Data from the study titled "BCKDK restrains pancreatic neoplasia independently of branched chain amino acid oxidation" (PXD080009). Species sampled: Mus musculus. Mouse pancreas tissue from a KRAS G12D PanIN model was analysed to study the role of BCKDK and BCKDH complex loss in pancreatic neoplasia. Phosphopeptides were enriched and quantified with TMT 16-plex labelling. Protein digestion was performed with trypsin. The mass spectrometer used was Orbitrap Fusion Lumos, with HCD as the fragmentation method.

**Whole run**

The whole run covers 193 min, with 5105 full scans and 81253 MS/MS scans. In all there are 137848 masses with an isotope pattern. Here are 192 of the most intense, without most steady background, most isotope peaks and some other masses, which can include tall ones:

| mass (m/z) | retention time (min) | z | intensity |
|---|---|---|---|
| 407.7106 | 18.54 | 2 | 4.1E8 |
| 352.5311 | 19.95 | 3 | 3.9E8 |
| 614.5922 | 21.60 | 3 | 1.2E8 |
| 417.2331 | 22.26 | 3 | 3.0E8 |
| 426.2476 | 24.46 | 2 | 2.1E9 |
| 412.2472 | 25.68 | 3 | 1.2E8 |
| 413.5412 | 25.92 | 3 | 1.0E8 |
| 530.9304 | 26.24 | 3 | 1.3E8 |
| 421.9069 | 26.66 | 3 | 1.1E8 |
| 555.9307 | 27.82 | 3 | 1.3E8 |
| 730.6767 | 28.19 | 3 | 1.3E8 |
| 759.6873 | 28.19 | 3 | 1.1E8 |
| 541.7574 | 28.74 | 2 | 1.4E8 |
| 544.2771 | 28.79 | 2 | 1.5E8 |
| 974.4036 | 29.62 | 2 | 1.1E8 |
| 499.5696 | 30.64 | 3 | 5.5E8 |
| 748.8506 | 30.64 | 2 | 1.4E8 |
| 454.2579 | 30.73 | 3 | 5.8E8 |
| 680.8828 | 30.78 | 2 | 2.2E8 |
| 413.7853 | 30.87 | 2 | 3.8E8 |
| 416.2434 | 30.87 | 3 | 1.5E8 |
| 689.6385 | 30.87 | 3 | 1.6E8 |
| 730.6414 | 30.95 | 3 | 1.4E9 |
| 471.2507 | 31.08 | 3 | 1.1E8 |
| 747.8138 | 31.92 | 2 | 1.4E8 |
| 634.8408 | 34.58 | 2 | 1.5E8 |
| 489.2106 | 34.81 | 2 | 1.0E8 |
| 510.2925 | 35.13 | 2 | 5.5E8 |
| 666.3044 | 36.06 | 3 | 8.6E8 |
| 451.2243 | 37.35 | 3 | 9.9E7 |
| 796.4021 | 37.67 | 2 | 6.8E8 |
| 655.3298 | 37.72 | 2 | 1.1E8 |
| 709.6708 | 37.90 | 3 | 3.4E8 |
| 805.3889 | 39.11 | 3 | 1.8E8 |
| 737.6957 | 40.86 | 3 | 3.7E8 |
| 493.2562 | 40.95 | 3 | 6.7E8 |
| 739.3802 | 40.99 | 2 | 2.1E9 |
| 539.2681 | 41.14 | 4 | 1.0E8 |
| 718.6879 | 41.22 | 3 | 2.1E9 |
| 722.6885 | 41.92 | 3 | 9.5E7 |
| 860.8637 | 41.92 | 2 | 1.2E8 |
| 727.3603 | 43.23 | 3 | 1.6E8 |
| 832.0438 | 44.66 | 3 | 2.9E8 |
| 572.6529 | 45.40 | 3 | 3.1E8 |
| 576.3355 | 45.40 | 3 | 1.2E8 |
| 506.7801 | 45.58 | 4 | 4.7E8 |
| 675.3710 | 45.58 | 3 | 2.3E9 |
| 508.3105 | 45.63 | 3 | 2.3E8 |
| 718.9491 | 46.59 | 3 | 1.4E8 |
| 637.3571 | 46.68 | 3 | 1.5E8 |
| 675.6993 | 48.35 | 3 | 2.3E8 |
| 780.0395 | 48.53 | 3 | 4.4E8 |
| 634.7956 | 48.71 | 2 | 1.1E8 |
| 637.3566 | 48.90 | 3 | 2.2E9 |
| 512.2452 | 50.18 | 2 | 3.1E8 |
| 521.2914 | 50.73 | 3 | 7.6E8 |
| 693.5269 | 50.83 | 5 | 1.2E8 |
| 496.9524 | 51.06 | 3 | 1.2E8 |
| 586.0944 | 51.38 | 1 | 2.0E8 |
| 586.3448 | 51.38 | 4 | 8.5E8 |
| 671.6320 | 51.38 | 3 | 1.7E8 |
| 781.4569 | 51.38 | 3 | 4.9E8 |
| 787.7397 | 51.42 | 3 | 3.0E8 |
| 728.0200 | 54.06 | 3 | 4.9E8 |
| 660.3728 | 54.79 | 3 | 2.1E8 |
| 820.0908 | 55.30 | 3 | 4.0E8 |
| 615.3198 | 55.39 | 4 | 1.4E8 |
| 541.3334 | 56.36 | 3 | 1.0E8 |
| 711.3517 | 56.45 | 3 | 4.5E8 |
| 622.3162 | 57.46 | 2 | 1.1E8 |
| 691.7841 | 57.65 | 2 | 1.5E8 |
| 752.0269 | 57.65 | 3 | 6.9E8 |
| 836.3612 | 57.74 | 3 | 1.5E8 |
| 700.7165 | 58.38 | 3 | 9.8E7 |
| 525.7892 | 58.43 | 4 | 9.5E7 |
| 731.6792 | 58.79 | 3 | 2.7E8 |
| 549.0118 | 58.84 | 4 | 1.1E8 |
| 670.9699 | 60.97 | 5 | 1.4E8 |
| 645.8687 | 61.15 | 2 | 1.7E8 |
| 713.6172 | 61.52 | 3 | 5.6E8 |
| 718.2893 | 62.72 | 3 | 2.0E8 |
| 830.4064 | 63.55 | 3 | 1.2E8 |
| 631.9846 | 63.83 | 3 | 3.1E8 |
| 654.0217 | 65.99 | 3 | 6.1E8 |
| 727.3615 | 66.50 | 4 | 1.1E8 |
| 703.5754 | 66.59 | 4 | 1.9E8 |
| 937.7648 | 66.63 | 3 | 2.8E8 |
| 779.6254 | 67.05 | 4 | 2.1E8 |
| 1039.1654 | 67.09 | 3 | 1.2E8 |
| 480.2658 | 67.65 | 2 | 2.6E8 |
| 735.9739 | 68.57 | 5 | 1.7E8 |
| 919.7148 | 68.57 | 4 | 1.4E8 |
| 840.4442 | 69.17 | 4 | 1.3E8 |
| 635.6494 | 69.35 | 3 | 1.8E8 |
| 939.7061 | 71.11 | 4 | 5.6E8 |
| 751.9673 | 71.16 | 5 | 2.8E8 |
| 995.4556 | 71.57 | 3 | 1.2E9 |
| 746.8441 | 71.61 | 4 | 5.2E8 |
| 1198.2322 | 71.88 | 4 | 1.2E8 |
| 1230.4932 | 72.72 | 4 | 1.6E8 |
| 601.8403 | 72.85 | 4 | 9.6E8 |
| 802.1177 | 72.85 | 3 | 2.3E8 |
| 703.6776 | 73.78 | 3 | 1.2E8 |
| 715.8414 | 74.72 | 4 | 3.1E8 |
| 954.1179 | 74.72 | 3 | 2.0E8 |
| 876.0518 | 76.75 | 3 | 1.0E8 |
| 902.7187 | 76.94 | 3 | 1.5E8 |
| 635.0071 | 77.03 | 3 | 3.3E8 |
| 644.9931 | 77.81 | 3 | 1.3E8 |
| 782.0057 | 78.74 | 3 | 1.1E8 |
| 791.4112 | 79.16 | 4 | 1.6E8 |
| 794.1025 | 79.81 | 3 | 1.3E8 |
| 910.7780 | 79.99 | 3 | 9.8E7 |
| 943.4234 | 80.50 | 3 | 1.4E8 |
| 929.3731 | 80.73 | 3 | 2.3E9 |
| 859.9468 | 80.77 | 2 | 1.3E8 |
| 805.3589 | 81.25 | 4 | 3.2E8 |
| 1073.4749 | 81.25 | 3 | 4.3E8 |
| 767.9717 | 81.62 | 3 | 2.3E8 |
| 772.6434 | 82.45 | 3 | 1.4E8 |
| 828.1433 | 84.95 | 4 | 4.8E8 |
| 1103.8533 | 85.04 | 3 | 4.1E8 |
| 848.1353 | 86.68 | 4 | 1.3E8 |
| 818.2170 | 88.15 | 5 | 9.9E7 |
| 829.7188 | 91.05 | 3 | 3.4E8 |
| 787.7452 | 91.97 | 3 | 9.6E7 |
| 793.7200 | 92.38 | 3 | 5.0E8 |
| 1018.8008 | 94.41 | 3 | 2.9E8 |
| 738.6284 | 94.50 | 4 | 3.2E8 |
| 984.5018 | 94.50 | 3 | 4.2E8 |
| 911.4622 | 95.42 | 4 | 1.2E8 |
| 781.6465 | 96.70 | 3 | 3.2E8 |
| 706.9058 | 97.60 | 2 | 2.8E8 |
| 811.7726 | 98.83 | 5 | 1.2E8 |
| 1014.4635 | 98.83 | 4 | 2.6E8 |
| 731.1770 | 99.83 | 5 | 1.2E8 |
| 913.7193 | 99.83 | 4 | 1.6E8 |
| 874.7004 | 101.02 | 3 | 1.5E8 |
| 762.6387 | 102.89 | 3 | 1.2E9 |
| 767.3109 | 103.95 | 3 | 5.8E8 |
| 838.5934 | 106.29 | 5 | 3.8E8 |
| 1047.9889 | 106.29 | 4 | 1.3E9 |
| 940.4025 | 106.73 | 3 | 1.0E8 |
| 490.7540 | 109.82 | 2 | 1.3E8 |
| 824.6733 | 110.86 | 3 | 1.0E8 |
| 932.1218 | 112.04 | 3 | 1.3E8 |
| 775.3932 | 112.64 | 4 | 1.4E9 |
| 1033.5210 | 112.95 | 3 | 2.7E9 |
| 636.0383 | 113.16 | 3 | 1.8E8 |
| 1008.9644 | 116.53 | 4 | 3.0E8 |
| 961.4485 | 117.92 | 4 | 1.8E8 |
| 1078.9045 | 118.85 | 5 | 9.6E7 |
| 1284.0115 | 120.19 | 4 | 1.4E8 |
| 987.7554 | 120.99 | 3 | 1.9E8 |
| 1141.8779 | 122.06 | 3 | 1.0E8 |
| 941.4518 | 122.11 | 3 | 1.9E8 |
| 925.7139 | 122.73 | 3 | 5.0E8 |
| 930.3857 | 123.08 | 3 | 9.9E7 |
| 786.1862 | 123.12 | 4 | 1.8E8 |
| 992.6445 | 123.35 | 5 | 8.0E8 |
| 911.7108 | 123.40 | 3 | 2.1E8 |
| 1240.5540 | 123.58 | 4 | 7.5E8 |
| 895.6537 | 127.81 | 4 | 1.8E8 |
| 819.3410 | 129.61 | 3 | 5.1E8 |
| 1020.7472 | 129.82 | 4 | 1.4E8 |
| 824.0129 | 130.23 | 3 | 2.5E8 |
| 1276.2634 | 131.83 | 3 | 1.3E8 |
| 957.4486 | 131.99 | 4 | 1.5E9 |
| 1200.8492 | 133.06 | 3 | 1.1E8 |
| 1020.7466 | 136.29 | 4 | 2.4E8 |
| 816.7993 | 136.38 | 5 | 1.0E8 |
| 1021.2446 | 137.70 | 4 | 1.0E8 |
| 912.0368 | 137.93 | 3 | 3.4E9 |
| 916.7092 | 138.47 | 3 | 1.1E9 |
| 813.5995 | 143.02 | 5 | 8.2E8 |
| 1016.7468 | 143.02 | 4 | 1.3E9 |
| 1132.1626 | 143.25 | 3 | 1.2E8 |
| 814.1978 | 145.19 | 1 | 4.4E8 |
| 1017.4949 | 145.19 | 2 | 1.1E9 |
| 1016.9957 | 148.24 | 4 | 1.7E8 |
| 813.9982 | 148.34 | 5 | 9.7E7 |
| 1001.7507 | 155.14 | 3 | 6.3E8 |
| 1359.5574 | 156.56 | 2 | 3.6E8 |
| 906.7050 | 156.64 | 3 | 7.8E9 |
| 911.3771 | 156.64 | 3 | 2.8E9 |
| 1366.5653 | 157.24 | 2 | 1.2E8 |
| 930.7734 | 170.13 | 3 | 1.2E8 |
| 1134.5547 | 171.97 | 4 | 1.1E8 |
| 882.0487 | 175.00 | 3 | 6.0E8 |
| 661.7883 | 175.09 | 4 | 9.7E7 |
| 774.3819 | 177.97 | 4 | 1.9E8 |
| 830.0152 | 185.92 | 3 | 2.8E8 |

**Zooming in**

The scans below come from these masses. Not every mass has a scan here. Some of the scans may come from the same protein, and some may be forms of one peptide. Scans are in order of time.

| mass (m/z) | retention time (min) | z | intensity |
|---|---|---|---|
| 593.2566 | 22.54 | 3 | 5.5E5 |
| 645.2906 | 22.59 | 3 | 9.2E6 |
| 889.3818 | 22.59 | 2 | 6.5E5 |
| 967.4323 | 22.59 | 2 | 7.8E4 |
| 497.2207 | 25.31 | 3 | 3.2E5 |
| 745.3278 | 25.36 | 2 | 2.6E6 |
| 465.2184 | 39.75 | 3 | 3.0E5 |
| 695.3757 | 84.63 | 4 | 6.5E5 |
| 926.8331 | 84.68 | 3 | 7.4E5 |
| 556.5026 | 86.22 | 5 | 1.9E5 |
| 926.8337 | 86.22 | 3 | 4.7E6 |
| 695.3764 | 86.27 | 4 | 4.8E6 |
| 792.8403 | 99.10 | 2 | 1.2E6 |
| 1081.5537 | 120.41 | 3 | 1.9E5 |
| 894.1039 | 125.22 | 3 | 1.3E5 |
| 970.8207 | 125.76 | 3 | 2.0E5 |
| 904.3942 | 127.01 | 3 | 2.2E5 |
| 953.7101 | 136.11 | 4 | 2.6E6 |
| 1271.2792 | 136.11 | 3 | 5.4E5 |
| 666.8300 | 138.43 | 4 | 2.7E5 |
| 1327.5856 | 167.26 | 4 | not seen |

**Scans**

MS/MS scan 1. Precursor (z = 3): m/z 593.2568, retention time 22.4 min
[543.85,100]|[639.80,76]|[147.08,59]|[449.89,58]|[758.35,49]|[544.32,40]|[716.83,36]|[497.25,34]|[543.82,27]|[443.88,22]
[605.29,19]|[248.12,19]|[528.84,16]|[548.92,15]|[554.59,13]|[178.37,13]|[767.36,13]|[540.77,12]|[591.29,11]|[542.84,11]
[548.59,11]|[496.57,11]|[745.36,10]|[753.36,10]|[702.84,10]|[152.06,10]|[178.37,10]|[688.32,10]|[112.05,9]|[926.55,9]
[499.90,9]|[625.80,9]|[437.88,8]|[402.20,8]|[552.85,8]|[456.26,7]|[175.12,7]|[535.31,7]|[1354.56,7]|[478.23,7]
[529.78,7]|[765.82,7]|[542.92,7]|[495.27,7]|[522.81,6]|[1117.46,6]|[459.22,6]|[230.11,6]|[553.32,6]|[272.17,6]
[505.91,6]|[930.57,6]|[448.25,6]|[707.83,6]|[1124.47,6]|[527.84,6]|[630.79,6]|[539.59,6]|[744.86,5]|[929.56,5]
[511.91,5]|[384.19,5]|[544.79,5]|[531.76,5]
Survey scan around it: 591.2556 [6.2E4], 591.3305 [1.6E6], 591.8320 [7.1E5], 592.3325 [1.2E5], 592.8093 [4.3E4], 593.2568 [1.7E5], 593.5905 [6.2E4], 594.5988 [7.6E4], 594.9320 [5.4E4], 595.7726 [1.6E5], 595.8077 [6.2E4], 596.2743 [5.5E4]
Labelled peaks: 639.80 [b10-H3PO4++]; 147.08 [y1]; 716.83 [b12-H3PO4++]; 497.25 [b7++]; 605.29 [b9++]; 248.12 [y2]; 767.36 [b13-H3PO4++]; 540.77 [b8++]; 688.32 [b11-H3PO4++]; 402.20 [y4]; 765.82 [b12++]; 230.11 [y2-H2O]; 384.19 [y4-H2O]; 531.76 [b8-H2O++]
Peptide: (tmtpro)-SSGGREDSES(ph)PGTQ
Estimated confidence: secure, 99%
Protein: Jupiter microtubule associated homolog 1 (Jpt1, P97825)

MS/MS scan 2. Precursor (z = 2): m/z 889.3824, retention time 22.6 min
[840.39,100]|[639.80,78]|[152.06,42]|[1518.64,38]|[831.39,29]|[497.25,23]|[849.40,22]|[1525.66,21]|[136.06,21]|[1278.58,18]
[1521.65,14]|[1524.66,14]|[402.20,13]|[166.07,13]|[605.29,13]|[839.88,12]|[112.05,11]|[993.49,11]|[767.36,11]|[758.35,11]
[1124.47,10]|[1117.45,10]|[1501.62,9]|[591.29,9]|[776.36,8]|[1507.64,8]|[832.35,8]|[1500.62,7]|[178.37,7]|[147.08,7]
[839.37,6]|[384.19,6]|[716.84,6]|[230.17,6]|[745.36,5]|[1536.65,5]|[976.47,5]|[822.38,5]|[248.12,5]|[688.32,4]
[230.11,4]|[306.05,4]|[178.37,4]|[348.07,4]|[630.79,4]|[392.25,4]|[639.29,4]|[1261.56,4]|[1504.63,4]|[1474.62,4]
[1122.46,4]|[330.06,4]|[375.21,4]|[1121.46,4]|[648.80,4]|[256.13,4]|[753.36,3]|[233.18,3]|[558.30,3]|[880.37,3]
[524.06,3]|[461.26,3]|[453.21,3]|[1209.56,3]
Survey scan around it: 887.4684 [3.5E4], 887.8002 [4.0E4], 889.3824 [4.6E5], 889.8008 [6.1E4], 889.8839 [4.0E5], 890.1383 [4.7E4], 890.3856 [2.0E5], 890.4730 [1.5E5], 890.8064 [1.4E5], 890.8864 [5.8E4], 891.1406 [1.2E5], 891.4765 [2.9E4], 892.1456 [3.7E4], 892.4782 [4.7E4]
The same neutral mass as scan 1, at another charge and at about the same time. Recurring here: that scan's b7++, b9++, y1, y2 and y4.
Labelled peaks: 840.39 [p-H3PO4++]; 639.80 [b10-H3PO4++]; 497.25 [b7++]; 1278.58 [b10-H3PO4]; 402.20 [y4]; 605.29 [b9++]; 993.49 [b7]; 767.36 [b13-H3PO4++]; 147.08 [y1]; 384.19 [y4-H2O]; 716.84 [b12-H3PO4++]; 976.47 [b7-NH3]; 248.12 [y2]; 688.32 [b11-H3PO4++]; 230.11 [y2-H2O]; 392.25 [b1]; 256.13 [int. PGT]; 880.37 [p-H2O++]; 1209.56 [b9]
Peptide: (tmtpro)-SSGGREDSES(ph)PGTQ
Estimated confidence: secure, 99%
Protein: Jupiter microtubule associated homolog 1 (Jpt1, P97825)

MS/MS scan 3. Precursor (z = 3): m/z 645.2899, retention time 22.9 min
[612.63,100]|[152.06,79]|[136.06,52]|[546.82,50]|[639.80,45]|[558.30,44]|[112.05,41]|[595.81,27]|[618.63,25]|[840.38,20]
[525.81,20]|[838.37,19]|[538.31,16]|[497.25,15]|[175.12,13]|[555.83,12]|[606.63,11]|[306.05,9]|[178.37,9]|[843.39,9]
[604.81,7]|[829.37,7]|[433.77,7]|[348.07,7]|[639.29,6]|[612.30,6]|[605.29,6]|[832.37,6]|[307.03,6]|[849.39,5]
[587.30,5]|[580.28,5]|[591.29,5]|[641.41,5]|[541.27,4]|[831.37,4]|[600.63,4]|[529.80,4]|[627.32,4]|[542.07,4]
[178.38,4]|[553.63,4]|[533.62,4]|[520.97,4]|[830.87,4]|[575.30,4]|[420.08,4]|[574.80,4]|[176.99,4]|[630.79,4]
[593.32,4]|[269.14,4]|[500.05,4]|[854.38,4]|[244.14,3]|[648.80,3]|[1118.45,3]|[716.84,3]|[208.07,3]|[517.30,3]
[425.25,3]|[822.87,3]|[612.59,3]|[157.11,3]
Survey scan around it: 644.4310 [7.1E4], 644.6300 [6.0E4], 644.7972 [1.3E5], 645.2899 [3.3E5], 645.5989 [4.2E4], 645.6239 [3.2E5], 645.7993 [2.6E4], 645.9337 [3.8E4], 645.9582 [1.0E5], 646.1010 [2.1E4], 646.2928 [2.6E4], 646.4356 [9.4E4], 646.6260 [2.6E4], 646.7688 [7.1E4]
Compared with scan 2, this peptide measures about 156.10 Da heavier. The two peak together, so the shorter may have broken off the longer in the ion source. Recurring here: that scan's b7++ and b9++. Shifted by that mass: scan 2's y4 to 558.30 (y5 here).
Labelled peaks: 612.63 [p-H3PO4+++]; 639.80 [b10-H3PO4++]; 558.30 [y5]; 497.25 [b7++]; 175.12 [y1]; 843.39 [y8-H3PO4]; 639.29 [p-H2O+++]; 605.29 [b9++]; 541.27 [y5-NH3]; 627.32 [y6-H3PO4]; 593.32 [b4]; 716.84 [b12-H3PO4++]; 157.11 [y1-H2O]
Peptide: (tmtpro)-SSGGREDSES(ph)PGTQR
Estimated confidence: probable, 90%
Protein: Jupiter microtubule associated homolog 1 (Jpt1, P97825)

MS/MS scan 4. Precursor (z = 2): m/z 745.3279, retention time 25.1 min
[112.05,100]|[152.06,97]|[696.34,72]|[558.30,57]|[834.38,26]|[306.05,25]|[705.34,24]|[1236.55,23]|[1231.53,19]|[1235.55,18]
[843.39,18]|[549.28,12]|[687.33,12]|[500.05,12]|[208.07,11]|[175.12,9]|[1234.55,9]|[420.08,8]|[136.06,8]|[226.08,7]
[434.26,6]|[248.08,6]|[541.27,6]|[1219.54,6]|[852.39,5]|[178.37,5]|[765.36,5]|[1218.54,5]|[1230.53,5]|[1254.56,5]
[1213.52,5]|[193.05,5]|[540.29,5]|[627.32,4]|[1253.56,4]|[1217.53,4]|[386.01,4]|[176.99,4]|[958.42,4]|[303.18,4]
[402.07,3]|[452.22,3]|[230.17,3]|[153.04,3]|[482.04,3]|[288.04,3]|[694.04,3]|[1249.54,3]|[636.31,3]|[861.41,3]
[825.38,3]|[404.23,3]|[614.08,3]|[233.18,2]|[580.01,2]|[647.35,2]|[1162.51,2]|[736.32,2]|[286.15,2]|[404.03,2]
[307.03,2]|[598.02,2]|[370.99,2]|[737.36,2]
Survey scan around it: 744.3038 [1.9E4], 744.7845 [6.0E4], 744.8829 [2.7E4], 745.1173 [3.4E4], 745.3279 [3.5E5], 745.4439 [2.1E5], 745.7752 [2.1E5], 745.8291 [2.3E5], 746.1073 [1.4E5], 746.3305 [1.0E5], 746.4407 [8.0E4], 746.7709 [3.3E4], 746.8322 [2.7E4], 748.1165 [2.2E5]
Labelled peaks: 696.34 [p-H3PO4++]; 558.30 [y5]; 834.38 [b5-H3PO4]; 843.39 [y8-H3PO4]; 549.28 [b2]; 175.12 [y1]; 434.26 [b1]; 541.27 [y5-NH3]; 765.36 [b4]; 540.29 [y5-H2O]; 627.32 [y6-H3PO4]; 958.42 [y9-H3PO4]; 303.18 [y2]; 636.31 [b3]; 404.23 [y3]; 736.32 [p-H2O++]; 286.15 [y2-NH3]; 737.36 [a4]
Peptide: (tmtpro)-EDSES(ph)PGTQR
Estimated confidence: secure, 99%
Protein: Jupiter microtubule associated homolog 1 (Jpt1, P97825)

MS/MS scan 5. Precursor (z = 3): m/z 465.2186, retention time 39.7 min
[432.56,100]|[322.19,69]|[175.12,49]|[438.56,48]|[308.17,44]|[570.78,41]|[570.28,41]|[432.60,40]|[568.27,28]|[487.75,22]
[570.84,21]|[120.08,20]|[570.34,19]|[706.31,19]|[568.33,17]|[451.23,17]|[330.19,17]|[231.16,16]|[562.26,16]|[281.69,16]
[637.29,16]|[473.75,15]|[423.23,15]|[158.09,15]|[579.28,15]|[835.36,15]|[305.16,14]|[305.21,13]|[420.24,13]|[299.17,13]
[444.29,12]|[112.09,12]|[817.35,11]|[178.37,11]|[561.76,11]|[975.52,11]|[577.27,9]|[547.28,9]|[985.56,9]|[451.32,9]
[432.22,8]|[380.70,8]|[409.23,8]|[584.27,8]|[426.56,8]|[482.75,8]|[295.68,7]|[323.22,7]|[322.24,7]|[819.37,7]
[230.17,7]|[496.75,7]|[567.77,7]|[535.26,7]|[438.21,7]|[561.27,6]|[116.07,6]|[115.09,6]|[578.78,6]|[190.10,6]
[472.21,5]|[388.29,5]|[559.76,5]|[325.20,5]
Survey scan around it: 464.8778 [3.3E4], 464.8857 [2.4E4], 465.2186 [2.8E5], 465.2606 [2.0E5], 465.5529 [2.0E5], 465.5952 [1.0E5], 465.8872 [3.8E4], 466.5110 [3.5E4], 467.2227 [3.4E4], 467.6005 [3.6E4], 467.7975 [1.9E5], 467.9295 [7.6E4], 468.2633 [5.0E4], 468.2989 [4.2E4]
Labelled peaks: 432.56 [p-H3PO4+++]; 322.19 [y2]; 175.12 [y1]; 487.75 [b6-H3PO4++]; 120.08 [imm(F)]; 706.31 [y6-H3PO4]; 451.23 [y3]; 330.19 [b3-H3PO4++]; 231.16 [b1++]; 562.26 [y4-H2O]; 637.29 [y5]; 423.23 [b5-H3PO4++]; 158.09 [y1-NH3]; 835.36 [y7-H3PO4]; 305.16 [y2-NH3]; 305.21 [tag ion]; 112.09 [imm(R-NH3)]; 295.68 [b2++]; 472.21 [b5++]
Peptide: (tmtpro)-RES(ph)GEEFR
Estimated confidence: secure, 99%
Protein: Alpha-2-macroglobulin receptor-associated protein (Lrpap1, P55302)

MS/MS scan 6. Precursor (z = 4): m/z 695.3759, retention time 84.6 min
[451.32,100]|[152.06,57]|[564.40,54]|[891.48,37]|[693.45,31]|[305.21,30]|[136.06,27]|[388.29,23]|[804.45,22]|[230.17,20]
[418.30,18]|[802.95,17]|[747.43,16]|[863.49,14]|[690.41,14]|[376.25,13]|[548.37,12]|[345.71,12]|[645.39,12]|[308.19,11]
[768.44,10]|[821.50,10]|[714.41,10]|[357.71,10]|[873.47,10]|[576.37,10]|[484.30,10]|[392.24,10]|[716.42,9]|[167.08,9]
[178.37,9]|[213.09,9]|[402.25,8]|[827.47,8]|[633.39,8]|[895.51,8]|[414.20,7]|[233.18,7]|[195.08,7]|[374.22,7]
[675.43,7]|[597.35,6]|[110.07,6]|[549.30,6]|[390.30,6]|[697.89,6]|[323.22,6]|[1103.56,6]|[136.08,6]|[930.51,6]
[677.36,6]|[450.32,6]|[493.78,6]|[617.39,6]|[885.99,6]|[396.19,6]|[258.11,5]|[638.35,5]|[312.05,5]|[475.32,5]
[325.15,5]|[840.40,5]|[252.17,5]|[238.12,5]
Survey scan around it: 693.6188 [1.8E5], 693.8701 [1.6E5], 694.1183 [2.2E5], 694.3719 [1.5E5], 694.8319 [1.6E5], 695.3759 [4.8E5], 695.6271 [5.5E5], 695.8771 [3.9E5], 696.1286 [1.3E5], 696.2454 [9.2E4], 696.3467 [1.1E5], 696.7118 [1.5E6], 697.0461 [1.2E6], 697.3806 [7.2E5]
Labelled peaks: 451.32 [y1]; 564.40 [y2]; 891.48 [b8]; 693.45 [y3]; 305.21 [tag ion]; 804.45 [b7]; 418.30 [b1]; 802.95 [b12-H3PO4++]; 747.43 [b6]; 863.49 [a8]; 690.41 [b5]; 548.37 [a3]; 645.39 [int. PDK(tmtpro)]; 768.44 [b11++]; 821.50 [y4]; 873.47 [b8-H2O]; 576.37 [b3]; 213.09 [int. PD]; 402.25 [y4-H2O++]; 633.39 [b4]; 895.51 [y11-H3PO4++]; 675.43 [y3-H2O]; 390.30 [a1]; 1103.56 [b10]; 930.51 [b15-H3PO4++]; 258.11 [int. QE]; 475.32 [b2]
Peptide: (tmtpro)-LGTGGGGSPDK(tmtpro)S(ph)PSAQELK(tmtpro)
Estimated confidence: probable, 95%
Competing matches: (tmtpro)-LGTGGGGSPDK(tmtpro)SPS(ph)AQELK(tmtpro) (outside chance, 5%)
Protein: E3 ubiquitin-protein ligase CHIP (Stub1, Q9WUD1)

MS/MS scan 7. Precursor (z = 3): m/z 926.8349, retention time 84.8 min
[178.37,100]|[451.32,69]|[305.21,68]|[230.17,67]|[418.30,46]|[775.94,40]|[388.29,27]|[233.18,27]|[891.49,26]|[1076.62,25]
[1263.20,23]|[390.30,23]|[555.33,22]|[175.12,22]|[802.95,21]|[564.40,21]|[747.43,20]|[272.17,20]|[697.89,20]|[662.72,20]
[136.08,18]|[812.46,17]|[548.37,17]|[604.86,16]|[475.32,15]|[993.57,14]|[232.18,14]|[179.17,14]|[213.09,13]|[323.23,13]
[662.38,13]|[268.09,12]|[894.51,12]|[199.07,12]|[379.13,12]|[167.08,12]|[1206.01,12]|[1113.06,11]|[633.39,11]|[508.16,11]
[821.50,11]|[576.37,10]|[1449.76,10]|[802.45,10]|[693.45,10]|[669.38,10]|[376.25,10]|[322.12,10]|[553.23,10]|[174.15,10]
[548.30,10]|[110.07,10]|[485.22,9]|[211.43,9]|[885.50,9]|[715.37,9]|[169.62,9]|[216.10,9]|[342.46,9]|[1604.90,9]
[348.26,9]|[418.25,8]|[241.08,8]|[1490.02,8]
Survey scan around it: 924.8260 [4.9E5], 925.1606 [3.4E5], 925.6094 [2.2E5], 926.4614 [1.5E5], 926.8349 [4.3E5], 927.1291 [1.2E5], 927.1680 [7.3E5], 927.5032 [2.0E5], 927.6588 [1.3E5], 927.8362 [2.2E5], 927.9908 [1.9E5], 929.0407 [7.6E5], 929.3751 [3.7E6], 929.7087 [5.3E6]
The same neutral mass as scan 6, at another charge and at about the same time. The peaks in common include that scan's b3, b4, b6, b8, y1, y2, y3 and y4.
Labelled peaks: 451.32 [y1]; 305.21 [tag ion]; 418.30 [b1]; 891.49 [b8]; 1076.62 [y7]; 390.30 [a1]; 802.95 [b12-H3PO4++]; 564.40 [y2]; 747.43 [b6]; 548.37 [a3]; 475.32 [b2]; 633.39 [b4]; 821.50 [y4]; 576.37 [b3]; 693.45 [y3]; 216.10 [int. GTG]; 1604.90 [b12-H3PO4]
Peptide: (tmtpro)-LGTGGGGSPDK(tmtpro)S(ph)PSAQELK(tmtpro)
Estimated confidence: probable, 90%
Competing matches: (tmtpro)-LGTGGGGS(ph)PDK(tmtpro)SPSAQELK(tmtpro) (outside chance, 5%)
Protein: E3 ubiquitin-protein ligase CHIP (Stub1, Q9WUD1)

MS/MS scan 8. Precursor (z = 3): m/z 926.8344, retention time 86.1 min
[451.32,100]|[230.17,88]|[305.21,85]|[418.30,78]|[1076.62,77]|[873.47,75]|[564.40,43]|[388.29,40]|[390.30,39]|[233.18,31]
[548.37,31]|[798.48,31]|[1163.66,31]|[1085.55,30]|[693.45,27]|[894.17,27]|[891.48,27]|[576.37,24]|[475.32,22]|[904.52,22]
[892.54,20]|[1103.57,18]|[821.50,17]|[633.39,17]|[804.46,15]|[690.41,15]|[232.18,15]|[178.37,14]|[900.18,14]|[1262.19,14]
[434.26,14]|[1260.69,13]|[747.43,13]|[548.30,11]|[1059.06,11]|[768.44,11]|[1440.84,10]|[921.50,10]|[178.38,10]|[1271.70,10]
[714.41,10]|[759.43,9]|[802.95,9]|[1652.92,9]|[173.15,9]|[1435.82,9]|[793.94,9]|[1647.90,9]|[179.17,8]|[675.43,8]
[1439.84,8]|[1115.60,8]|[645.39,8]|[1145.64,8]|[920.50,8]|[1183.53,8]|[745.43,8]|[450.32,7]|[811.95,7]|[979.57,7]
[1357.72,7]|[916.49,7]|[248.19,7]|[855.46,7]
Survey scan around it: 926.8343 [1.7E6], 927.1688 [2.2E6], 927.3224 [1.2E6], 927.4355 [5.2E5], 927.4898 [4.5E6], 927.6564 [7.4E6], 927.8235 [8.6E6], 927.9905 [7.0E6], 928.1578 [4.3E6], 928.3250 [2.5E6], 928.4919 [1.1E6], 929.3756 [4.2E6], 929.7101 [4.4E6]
The same precursor as scan 7. A modification may sit on another residue here, which would move the fragments between the two sites. The peaks in common include that scan's b3, b4, b6, y1, y2, y3, y4 and y7.
Labelled peaks: 451.32 [y1]; 305.21 [tag ion]; 418.30 [b1]; 1076.62 [y7]; 873.47 [b8-H3PO4]; 564.40 [y2]; 390.30 [a1]; 548.37 [a3]; 798.48 [y9++]; 1163.66 [y8]; 1085.55 [b10-H3PO4]; 693.45 [y3]; 894.17 [p-H3PO4+++]; 576.37 [b3]; 475.32 [b2]; 904.52 [y11++]; 892.54 [y5]; 821.50 [y4]; 633.39 [b4]; 804.46 [b7]; 690.41 [b5]; 747.43 [b6]; 1059.06 [b17-H3PO4++]; 759.43 [b11-H3PO4++]; 802.95 [b12-H3PO4++]; 675.43 [y3-H2O]; 1115.60 [b18-H3PO4++]; 645.39 [int. PDK(tmtpro)]; 1145.64 [y8-H2O]; 1183.53 [b10]; 979.57 [y6]
Peptide: (tmtpro)-LGTGGGGS(ph)PDK(tmtpro)SPSAQELK(tmtpro)
Estimated confidence: secure, 99%
Protein: E3 ubiquitin-protein ligase CHIP (Stub1, Q9WUD1)

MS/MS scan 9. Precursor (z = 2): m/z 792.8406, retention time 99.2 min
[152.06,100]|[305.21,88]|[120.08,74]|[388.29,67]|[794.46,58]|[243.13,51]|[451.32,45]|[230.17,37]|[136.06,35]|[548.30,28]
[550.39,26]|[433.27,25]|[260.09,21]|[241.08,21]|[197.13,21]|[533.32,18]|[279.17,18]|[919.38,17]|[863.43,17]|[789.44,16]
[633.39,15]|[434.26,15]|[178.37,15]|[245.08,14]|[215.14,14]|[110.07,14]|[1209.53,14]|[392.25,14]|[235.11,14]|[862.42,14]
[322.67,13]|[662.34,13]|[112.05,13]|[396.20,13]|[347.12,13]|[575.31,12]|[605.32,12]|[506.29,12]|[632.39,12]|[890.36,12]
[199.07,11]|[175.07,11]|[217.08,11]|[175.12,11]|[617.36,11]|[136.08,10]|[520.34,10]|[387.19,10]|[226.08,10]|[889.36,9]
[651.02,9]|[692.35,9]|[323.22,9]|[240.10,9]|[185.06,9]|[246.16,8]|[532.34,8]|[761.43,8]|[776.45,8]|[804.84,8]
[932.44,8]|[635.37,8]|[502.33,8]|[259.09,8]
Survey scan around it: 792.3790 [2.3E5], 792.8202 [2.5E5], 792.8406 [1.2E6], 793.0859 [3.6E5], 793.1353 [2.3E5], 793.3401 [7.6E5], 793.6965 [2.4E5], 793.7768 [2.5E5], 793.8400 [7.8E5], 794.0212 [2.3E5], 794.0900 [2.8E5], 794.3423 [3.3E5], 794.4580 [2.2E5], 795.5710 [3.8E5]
Labelled peaks: 305.21 [tag ion]; 120.08 [imm(F)]; 279.17 [y2]; 392.25 [b1]; 862.42 [b6-H3PO4]; 662.34 [b4-H3PO4]; 575.31 [b3-H3PO4]; 506.29 [b2]; 889.36 [b5]
Peptide: (tmtpro)-SNS(ph)SEASSGDFL
Estimated confidence: favoured, 70%
Competing matches: (tmtpro)-SNSS(ph)EASSGDFL (outside chance, 20%)
Protein: Jupiter microtubule associated homolog 1 (Jpt1, P97825)

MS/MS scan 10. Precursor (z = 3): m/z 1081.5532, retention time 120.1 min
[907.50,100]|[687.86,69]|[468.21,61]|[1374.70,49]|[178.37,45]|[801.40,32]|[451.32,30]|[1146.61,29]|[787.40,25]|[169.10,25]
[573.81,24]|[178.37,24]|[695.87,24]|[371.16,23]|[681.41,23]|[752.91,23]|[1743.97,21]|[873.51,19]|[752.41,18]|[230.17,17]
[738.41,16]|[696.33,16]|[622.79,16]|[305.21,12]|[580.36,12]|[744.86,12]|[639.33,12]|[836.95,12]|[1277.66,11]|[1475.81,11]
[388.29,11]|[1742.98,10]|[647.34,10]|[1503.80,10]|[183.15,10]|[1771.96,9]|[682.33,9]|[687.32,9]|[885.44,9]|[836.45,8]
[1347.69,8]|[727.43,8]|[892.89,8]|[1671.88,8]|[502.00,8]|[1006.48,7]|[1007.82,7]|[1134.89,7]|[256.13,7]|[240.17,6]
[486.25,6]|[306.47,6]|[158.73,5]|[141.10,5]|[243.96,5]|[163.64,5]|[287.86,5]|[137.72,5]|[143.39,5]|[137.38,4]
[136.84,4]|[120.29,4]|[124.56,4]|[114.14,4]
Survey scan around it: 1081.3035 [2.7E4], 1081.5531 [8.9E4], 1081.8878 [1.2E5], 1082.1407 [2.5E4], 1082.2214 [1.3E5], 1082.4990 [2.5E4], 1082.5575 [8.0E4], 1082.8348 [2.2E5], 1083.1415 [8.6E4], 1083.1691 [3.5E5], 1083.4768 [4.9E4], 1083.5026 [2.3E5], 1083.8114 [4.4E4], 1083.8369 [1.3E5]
Labelled peaks: 907.50 [y5]; 687.86 [y10++]; 468.21 [int. PPGTD]; 1374.70 [y10]; 801.40 [b11++]; 451.32 [y1]; 1146.61 [b8-H3PO4]; 169.10 [int. PA]; 573.81 [b8-H3PO4++]; 695.87 [b10-H3PO4++]; 371.16 [int. PGTD]; 681.41 [y3]; 752.91 [b11-H3PO4++ 13C]; 873.51 [b5-H3PO4]; 752.41 [b11-H3PO4++]; 696.33 [b9++]; 622.79 [b8++]; 305.21 [tag ion]; 580.36 [y2]; 744.86 [b10++]; 639.33 [y9++]; 836.95 [b13-H3PO4++ 13C]; 1277.66 [y9]; 647.34 [b9-H3PO4++]; 1503.80 [b11-H3PO4]; 687.32 [b9-H2O++]; 885.44 [b13++]; 836.45 [b13-H3PO4++]; 1347.69 [b23-H3PO4++]; 256.13 [int. PGT]; 486.25 [b5++]; 141.10 [int. PA-CO]
Peptide: (tmtpro)-LTRES(ph)GTDFPIPAVPPGTDPETEK(tmtpro)
Estimated confidence: favoured, 65%
Competing matches: (tmtpro)-LT(ph)RESGTDFPIPAVPPGTDPETEK(tmtpro) (outside chance, 25%); (tmtpro)-LTRESGT(ph)DFPIPAVPPGTDPETEK(tmtpro) (outside chance, 5%)
Protein: Septin-4 (Septin4, P28661)

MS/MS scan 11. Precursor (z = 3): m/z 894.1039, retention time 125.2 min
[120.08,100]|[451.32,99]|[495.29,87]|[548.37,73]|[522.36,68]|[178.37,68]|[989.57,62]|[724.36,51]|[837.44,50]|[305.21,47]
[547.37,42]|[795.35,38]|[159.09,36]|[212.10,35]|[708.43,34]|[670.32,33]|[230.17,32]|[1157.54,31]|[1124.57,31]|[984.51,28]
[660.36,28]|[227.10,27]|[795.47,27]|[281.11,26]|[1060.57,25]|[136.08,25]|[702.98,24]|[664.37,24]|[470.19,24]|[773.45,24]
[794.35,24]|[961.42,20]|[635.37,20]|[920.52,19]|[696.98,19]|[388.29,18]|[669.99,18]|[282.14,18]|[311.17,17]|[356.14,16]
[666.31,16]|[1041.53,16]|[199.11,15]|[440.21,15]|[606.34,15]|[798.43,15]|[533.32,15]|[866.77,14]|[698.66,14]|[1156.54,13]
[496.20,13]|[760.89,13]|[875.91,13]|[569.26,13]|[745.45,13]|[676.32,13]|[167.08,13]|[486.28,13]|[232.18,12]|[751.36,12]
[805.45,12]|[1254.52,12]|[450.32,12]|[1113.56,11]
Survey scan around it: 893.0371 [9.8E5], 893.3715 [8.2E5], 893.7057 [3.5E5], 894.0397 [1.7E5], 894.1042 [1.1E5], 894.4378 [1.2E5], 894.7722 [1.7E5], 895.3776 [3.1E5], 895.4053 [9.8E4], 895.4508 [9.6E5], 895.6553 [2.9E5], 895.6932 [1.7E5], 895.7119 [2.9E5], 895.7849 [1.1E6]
Labelled peaks: 120.08 [imm(F)]; 451.32 [y1]; 495.29 [y6++]; 522.36 [y2]; 989.57 [y6]; 724.36 [b4]; 837.44 [b5]; 305.21 [tag ion]; 159.09 [imm(W)]; 708.43 [y3]; 1124.57 [b8-H3PO4]; 984.51 [b6]; 660.36 [b4-CH4SO]; 795.47 [y4]; 470.19 [int. PEEN]; 773.45 [b5-CH4SO]; 920.52 [b6-CH4SO]; 282.14 [int. PPS]; 356.14 [int. PEE]; 1041.53 [b7]; 486.28 [y6-H2O++]
Peptide: (tmtpro)-M(ox)ASNIFGT(ph)PEENPPSWAK(tmtpro)
Estimated confidence: secure, 99%
Protein: Jupiter microtubule associated homolog 1 (Jpt1, P97825)

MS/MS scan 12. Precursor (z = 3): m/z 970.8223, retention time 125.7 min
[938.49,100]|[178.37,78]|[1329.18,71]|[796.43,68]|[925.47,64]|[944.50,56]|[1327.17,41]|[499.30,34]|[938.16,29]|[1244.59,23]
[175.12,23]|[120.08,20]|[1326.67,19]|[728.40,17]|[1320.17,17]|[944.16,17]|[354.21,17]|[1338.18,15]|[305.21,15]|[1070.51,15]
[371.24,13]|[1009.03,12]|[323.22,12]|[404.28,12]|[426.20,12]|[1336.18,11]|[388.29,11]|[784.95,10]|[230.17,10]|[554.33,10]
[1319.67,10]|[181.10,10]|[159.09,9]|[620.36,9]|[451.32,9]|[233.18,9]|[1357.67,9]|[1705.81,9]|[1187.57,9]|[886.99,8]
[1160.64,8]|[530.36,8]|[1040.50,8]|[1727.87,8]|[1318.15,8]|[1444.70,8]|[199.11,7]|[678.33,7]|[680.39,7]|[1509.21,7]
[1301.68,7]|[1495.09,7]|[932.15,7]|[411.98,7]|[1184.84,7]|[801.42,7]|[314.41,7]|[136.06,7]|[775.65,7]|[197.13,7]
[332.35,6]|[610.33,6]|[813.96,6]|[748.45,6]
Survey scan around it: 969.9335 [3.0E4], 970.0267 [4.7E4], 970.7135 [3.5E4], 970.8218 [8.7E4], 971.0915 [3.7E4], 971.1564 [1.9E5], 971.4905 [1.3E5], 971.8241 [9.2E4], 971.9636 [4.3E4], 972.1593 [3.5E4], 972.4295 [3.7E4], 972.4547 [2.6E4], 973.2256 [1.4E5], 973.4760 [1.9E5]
Labelled peaks: 796.43 [y7]; 925.47 [y8]; 944.50 [b16-H3PO4++]; 499.30 [y4]; 938.16 [p-H3PO4+++]; 1244.59 [y11]; 175.12 [y1]; 120.08 [imm(F)]; 728.40 [b12-H3PO4++]; 354.21 [y3-NH3]; 305.21 [tag ion]; 1070.51 [y21-H3PO4++]; 371.24 [y3]; 1009.03 [b17-H3PO4++]; 404.28 [b1]; 426.20 [int. PAEQ]; 784.95 [b13-H3PO4++]; 554.33 [b9-H3PO4++]; 1319.67 [b10]; 1357.67 [y12]; 1705.81 [y15]; 1187.57 [y10]; 886.99 [b15-H3PO4++]; 1040.50 [y9]; 1444.70 [y13]; 1301.68 [b10-H2O]; 197.13 [int. PV]; 610.33 [y5-H2O]
Peptide: (tmtpro)-VLRPPGGGS(ph)NFSLGFDEPAEQPVR
Estimated confidence: secure, 98%
Protein: Jupiter microtubule associated homolog 1 (Jpt1, P97825)

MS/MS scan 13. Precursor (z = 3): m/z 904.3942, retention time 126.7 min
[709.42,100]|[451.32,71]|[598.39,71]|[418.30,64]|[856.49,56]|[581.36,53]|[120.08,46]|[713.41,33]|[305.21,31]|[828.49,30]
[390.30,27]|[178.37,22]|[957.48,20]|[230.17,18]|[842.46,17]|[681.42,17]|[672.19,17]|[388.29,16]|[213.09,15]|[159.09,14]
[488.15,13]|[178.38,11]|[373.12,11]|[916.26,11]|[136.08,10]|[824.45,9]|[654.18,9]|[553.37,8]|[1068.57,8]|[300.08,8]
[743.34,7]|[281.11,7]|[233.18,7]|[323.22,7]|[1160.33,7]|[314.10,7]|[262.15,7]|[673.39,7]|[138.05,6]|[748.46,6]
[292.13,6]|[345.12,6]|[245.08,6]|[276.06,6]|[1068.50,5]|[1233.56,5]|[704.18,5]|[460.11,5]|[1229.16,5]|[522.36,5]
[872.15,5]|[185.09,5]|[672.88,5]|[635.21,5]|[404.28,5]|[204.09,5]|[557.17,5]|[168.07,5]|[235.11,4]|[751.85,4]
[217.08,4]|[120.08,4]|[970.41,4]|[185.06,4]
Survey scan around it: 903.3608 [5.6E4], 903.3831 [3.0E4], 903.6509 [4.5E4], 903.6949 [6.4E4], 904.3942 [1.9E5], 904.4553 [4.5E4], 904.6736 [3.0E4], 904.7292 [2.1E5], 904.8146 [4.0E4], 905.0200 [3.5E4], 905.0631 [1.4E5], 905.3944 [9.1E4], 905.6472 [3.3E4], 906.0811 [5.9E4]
Labelled peaks: 709.42 [b3]; 451.32 [y1]; 598.39 [y2]; 418.30 [b1]; 856.49 [b4]; 581.36 [b2]; 120.08 [imm(F)]; 713.41 [y3]; 305.21 [tag ion]; 828.49 [a4]; 390.30 [a1]; 957.48 [y5]; 842.46 [y4]; 681.42 [a3]; 213.09 [int. PD]; 488.15 [int. PDC(cam)D]; 373.12 [int. PDC(cam)]; 136.08 [imm(Y)]; 824.45 [y4-H2O]; 553.37 [a2]; 1068.57 [b6]; 292.13 [int. YQ]; 245.08 [int. DE]; 276.06 [int. DC(cam)]; 185.09 [int. PD-CO]; 217.08 [int. DE-CO]
Peptide: (tmtpro)-IYQFPDC(cam)DS(ph)DEDEDFK(tmtpro)
Estimated confidence: secure, 99%
Protein: Septin-4 (Septin4, P28661)

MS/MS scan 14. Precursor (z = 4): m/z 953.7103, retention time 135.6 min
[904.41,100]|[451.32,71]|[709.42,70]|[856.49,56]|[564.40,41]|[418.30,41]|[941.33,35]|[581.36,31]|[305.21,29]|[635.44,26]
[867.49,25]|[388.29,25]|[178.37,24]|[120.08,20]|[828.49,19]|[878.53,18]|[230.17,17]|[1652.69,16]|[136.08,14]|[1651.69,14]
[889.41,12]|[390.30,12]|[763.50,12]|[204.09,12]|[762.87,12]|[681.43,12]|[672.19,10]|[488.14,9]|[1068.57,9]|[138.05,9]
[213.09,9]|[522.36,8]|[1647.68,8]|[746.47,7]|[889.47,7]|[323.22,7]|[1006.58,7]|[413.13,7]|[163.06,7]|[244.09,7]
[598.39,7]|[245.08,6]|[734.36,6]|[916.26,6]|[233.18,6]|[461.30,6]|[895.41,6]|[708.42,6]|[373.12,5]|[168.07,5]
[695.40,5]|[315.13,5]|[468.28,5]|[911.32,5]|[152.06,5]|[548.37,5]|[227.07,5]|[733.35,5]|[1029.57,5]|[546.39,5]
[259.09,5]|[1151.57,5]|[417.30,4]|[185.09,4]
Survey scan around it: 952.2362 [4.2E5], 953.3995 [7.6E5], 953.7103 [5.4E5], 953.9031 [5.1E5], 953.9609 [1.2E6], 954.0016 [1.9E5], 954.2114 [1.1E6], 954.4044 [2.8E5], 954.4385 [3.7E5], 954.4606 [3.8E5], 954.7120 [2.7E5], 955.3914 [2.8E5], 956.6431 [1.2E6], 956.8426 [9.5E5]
Against scan 13, this peptide measures about 1100.65 Da heavier. Recurring here: that scan's b1, b2, b3, b4, b6 and y1.
Labelled peaks: 451.32 [y1]; 709.42 [b3]; 856.49 [b4]; 564.40 [y2]; 418.30 [b1]; 581.36 [b2]; 305.21 [tag ion]; 635.44 [y3]; 120.08 [imm(F)]; 828.49 [a4]; 878.53 [y5]; 136.08 [imm(Y)]; 390.30 [a1]; 763.50 [y4]; 681.43 [a3]; 488.14 [int. PDC(cam)D]; 1068.57 [b6]; 213.09 [int. PD]; 746.47 [y4-NH3]; 1006.58 [y6]; 244.09 [int. QD]; 245.08 [int. DE]; 373.12 [int. PDC(cam)]; 695.40 [int. DFK(tmtpro)]; 315.13 [int. DQA]; 227.07 [int. DE-H2O]; 1029.57 [y12++]; 546.39 [y2-H2O]; 185.09 [int. PD-CO]
Peptide: (tmtpro)-IYQFPDC(cam)DS(ph)DEDEDFK(tmtpro)LQDQALK(tmtpro)
Estimated confidence: secure, 99%
Protein: Septin-4 (Septin4, P28661)

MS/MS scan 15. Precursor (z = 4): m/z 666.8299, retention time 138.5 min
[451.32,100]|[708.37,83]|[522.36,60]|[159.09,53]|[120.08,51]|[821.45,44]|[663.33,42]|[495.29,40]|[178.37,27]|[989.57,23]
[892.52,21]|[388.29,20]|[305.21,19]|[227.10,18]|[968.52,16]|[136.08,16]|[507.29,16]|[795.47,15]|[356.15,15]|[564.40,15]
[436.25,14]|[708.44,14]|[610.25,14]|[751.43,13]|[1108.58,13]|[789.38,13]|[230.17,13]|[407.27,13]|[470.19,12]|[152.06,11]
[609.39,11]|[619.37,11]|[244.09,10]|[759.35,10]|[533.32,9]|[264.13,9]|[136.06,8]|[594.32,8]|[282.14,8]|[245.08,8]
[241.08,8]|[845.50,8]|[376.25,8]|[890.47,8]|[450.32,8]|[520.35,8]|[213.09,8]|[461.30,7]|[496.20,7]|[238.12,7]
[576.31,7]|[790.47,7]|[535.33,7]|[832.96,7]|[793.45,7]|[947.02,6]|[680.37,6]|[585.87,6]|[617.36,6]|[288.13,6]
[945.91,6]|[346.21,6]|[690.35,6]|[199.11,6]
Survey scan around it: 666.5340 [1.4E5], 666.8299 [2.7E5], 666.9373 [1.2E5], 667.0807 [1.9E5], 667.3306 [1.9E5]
Against scan 11, the neutral mass is about 16.00 Da lighter. Shared peaks include that scan's y1, y2, y3, y4, y6 and y6++. Shifted by that mass: scan 11's b4 to 708.37, b5 to 821.45, b6 to 968.52.
Labelled peaks: 451.32 [y1]; 708.37 [b4]; 522.36 [y2]; 159.09 [imm(W)]; 120.08 [imm(F)]; 821.45 [b5]; 495.29 [y6++]; 989.57 [y6]; 892.52 [y5]; 305.21 [tag ion]; 227.10 [int. PE]; 968.52 [b6]; 507.29 [b2]; 795.47 [y4]; 356.15 [int. PEE]; 436.25 [b1]; 708.44 [y3]; 1108.58 [b8-H3PO4]; 470.19 [int. PEEN]; 244.09 [int. EN]; 264.13 [int. PPS-H2O]; 594.32 [b3]; 282.14 [int. PPS]; 576.31 [b3-H2O]; 793.45 [a5]; 680.37 [a4]; 346.21 [y3-NH3++]; 690.35 [b4-H2O]; 199.11 [int. PE-CO]
Peptide: (tmtpro)-MASNIFGT(ph)PEENPPSWAK(tmtpro)
Estimated confidence: secure, 99%
Protein: Jupiter microtubule associated homolog 1 (Jpt1, P97825)

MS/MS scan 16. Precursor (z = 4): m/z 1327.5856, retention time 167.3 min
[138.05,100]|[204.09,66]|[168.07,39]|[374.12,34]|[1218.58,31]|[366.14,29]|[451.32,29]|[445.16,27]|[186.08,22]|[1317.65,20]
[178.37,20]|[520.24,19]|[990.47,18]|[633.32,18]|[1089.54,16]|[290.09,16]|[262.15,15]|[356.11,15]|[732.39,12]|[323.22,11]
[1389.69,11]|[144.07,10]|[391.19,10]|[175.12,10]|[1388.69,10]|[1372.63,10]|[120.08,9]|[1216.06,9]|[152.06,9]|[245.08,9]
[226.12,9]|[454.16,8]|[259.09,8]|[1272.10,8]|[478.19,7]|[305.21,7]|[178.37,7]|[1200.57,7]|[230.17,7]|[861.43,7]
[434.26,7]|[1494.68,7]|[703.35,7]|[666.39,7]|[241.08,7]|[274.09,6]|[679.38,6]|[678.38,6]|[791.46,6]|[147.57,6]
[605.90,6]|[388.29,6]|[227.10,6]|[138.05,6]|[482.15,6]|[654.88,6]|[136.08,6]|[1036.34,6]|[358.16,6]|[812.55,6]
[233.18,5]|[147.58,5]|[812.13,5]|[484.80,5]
Labelled peaks: none
Peptide: unassigned

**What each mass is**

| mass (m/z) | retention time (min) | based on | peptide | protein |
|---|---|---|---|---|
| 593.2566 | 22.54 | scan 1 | (tmtpro)-SSGGREDSES(ph)PGTQ | Jpt1 |
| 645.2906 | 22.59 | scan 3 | (tmtpro)-SSGGREDSES(ph)PGTQR | Jpt1 |
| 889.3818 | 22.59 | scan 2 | (tmtpro)-SSGGREDSES(ph)PGTQ | Jpt1 |
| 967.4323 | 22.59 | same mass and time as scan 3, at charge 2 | (tmtpro)-SSGGREDSES(ph)PGTQR | Jpt1 |
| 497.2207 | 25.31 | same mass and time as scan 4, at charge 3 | (tmtpro)-EDSES(ph)PGTQR | Jpt1 |
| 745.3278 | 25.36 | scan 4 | (tmtpro)-EDSES(ph)PGTQR | Jpt1 |
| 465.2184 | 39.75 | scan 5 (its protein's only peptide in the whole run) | (tmtpro)-RES(ph)GEEFR | Lrpap1 (rests on one peptide) |
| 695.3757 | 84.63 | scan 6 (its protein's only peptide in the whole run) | (tmtpro)-LGTGGGGSPDK(tmtpro)S(ph)PSAQELK(tmtpro) (site uncertain) | Stub1 (rests on one peptide) |
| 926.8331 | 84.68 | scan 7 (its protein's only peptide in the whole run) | (tmtpro)-LGTGGGGSPDK(tmtpro)S(ph)PSAQELK(tmtpro) (site uncertain) | Stub1 (rests on one peptide) |
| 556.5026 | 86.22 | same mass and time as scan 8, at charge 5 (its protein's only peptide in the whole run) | (tmtpro)-LGTGGGGS(ph)PDK(tmtpro)SPSAQELK(tmtpro) | Stub1 (rests on one peptide) |
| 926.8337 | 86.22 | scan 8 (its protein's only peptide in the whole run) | (tmtpro)-LGTGGGGS(ph)PDK(tmtpro)SPSAQELK(tmtpro) | Stub1 (rests on one peptide) |
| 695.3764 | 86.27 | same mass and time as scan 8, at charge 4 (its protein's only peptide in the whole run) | (tmtpro)-LGTGGGGS(ph)PDK(tmtpro)SPSAQELK(tmtpro) | Stub1 (rests on one peptide) |
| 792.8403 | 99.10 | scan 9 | (tmtpro)-SNS(ph)SEASSGDFL (site uncertain) | Jpt1 |
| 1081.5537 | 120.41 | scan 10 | (tmtpro)-LTRES(ph)GTDFPIPAVPPGTDPETEK(tmtpro) (site uncertain) | Septin4 |
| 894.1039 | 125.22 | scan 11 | (tmtpro)-M(ox)ASNIFGT(ph)PEENPPSWAK(tmtpro) | Jpt1 |
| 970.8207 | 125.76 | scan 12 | (tmtpro)-VLRPPGGGS(ph)NFSLGFDEPAEQPVR | Jpt1 |
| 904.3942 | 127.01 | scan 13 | (tmtpro)-IYQFPDC(cam)DS(ph)DEDEDFK(tmtpro) | Septin4 |
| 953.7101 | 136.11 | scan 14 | (tmtpro)-IYQFPDC(cam)DS(ph)DEDEDFK(tmtpro)LQDQALK(tmtpro) | Septin4 |
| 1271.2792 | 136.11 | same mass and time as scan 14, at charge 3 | (tmtpro)-IYQFPDC(cam)DS(ph)DEDEDFK(tmtpro)LQDQALK(tmtpro) | Septin4 |
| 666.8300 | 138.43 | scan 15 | (tmtpro)-MASNIFGT(ph)PEENPPSWAK(tmtpro) | Jpt1 |
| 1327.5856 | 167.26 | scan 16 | unlabelled | - |

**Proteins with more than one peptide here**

- Scans 1, 2, 3, 4, 9, 11, 12 and 15: 6 peptides of Jupiter microtubule associated homolog 1 (Jpt1, P97825). These scans cover residues 20-43, 47-64 and 70-96 of its 154 residues.
- Scans 10, 13 and 14: 3 peptides of Septin-4 (Septin4, P28661). These scans cover residues 317-339 and 428-451 of its 478 residues.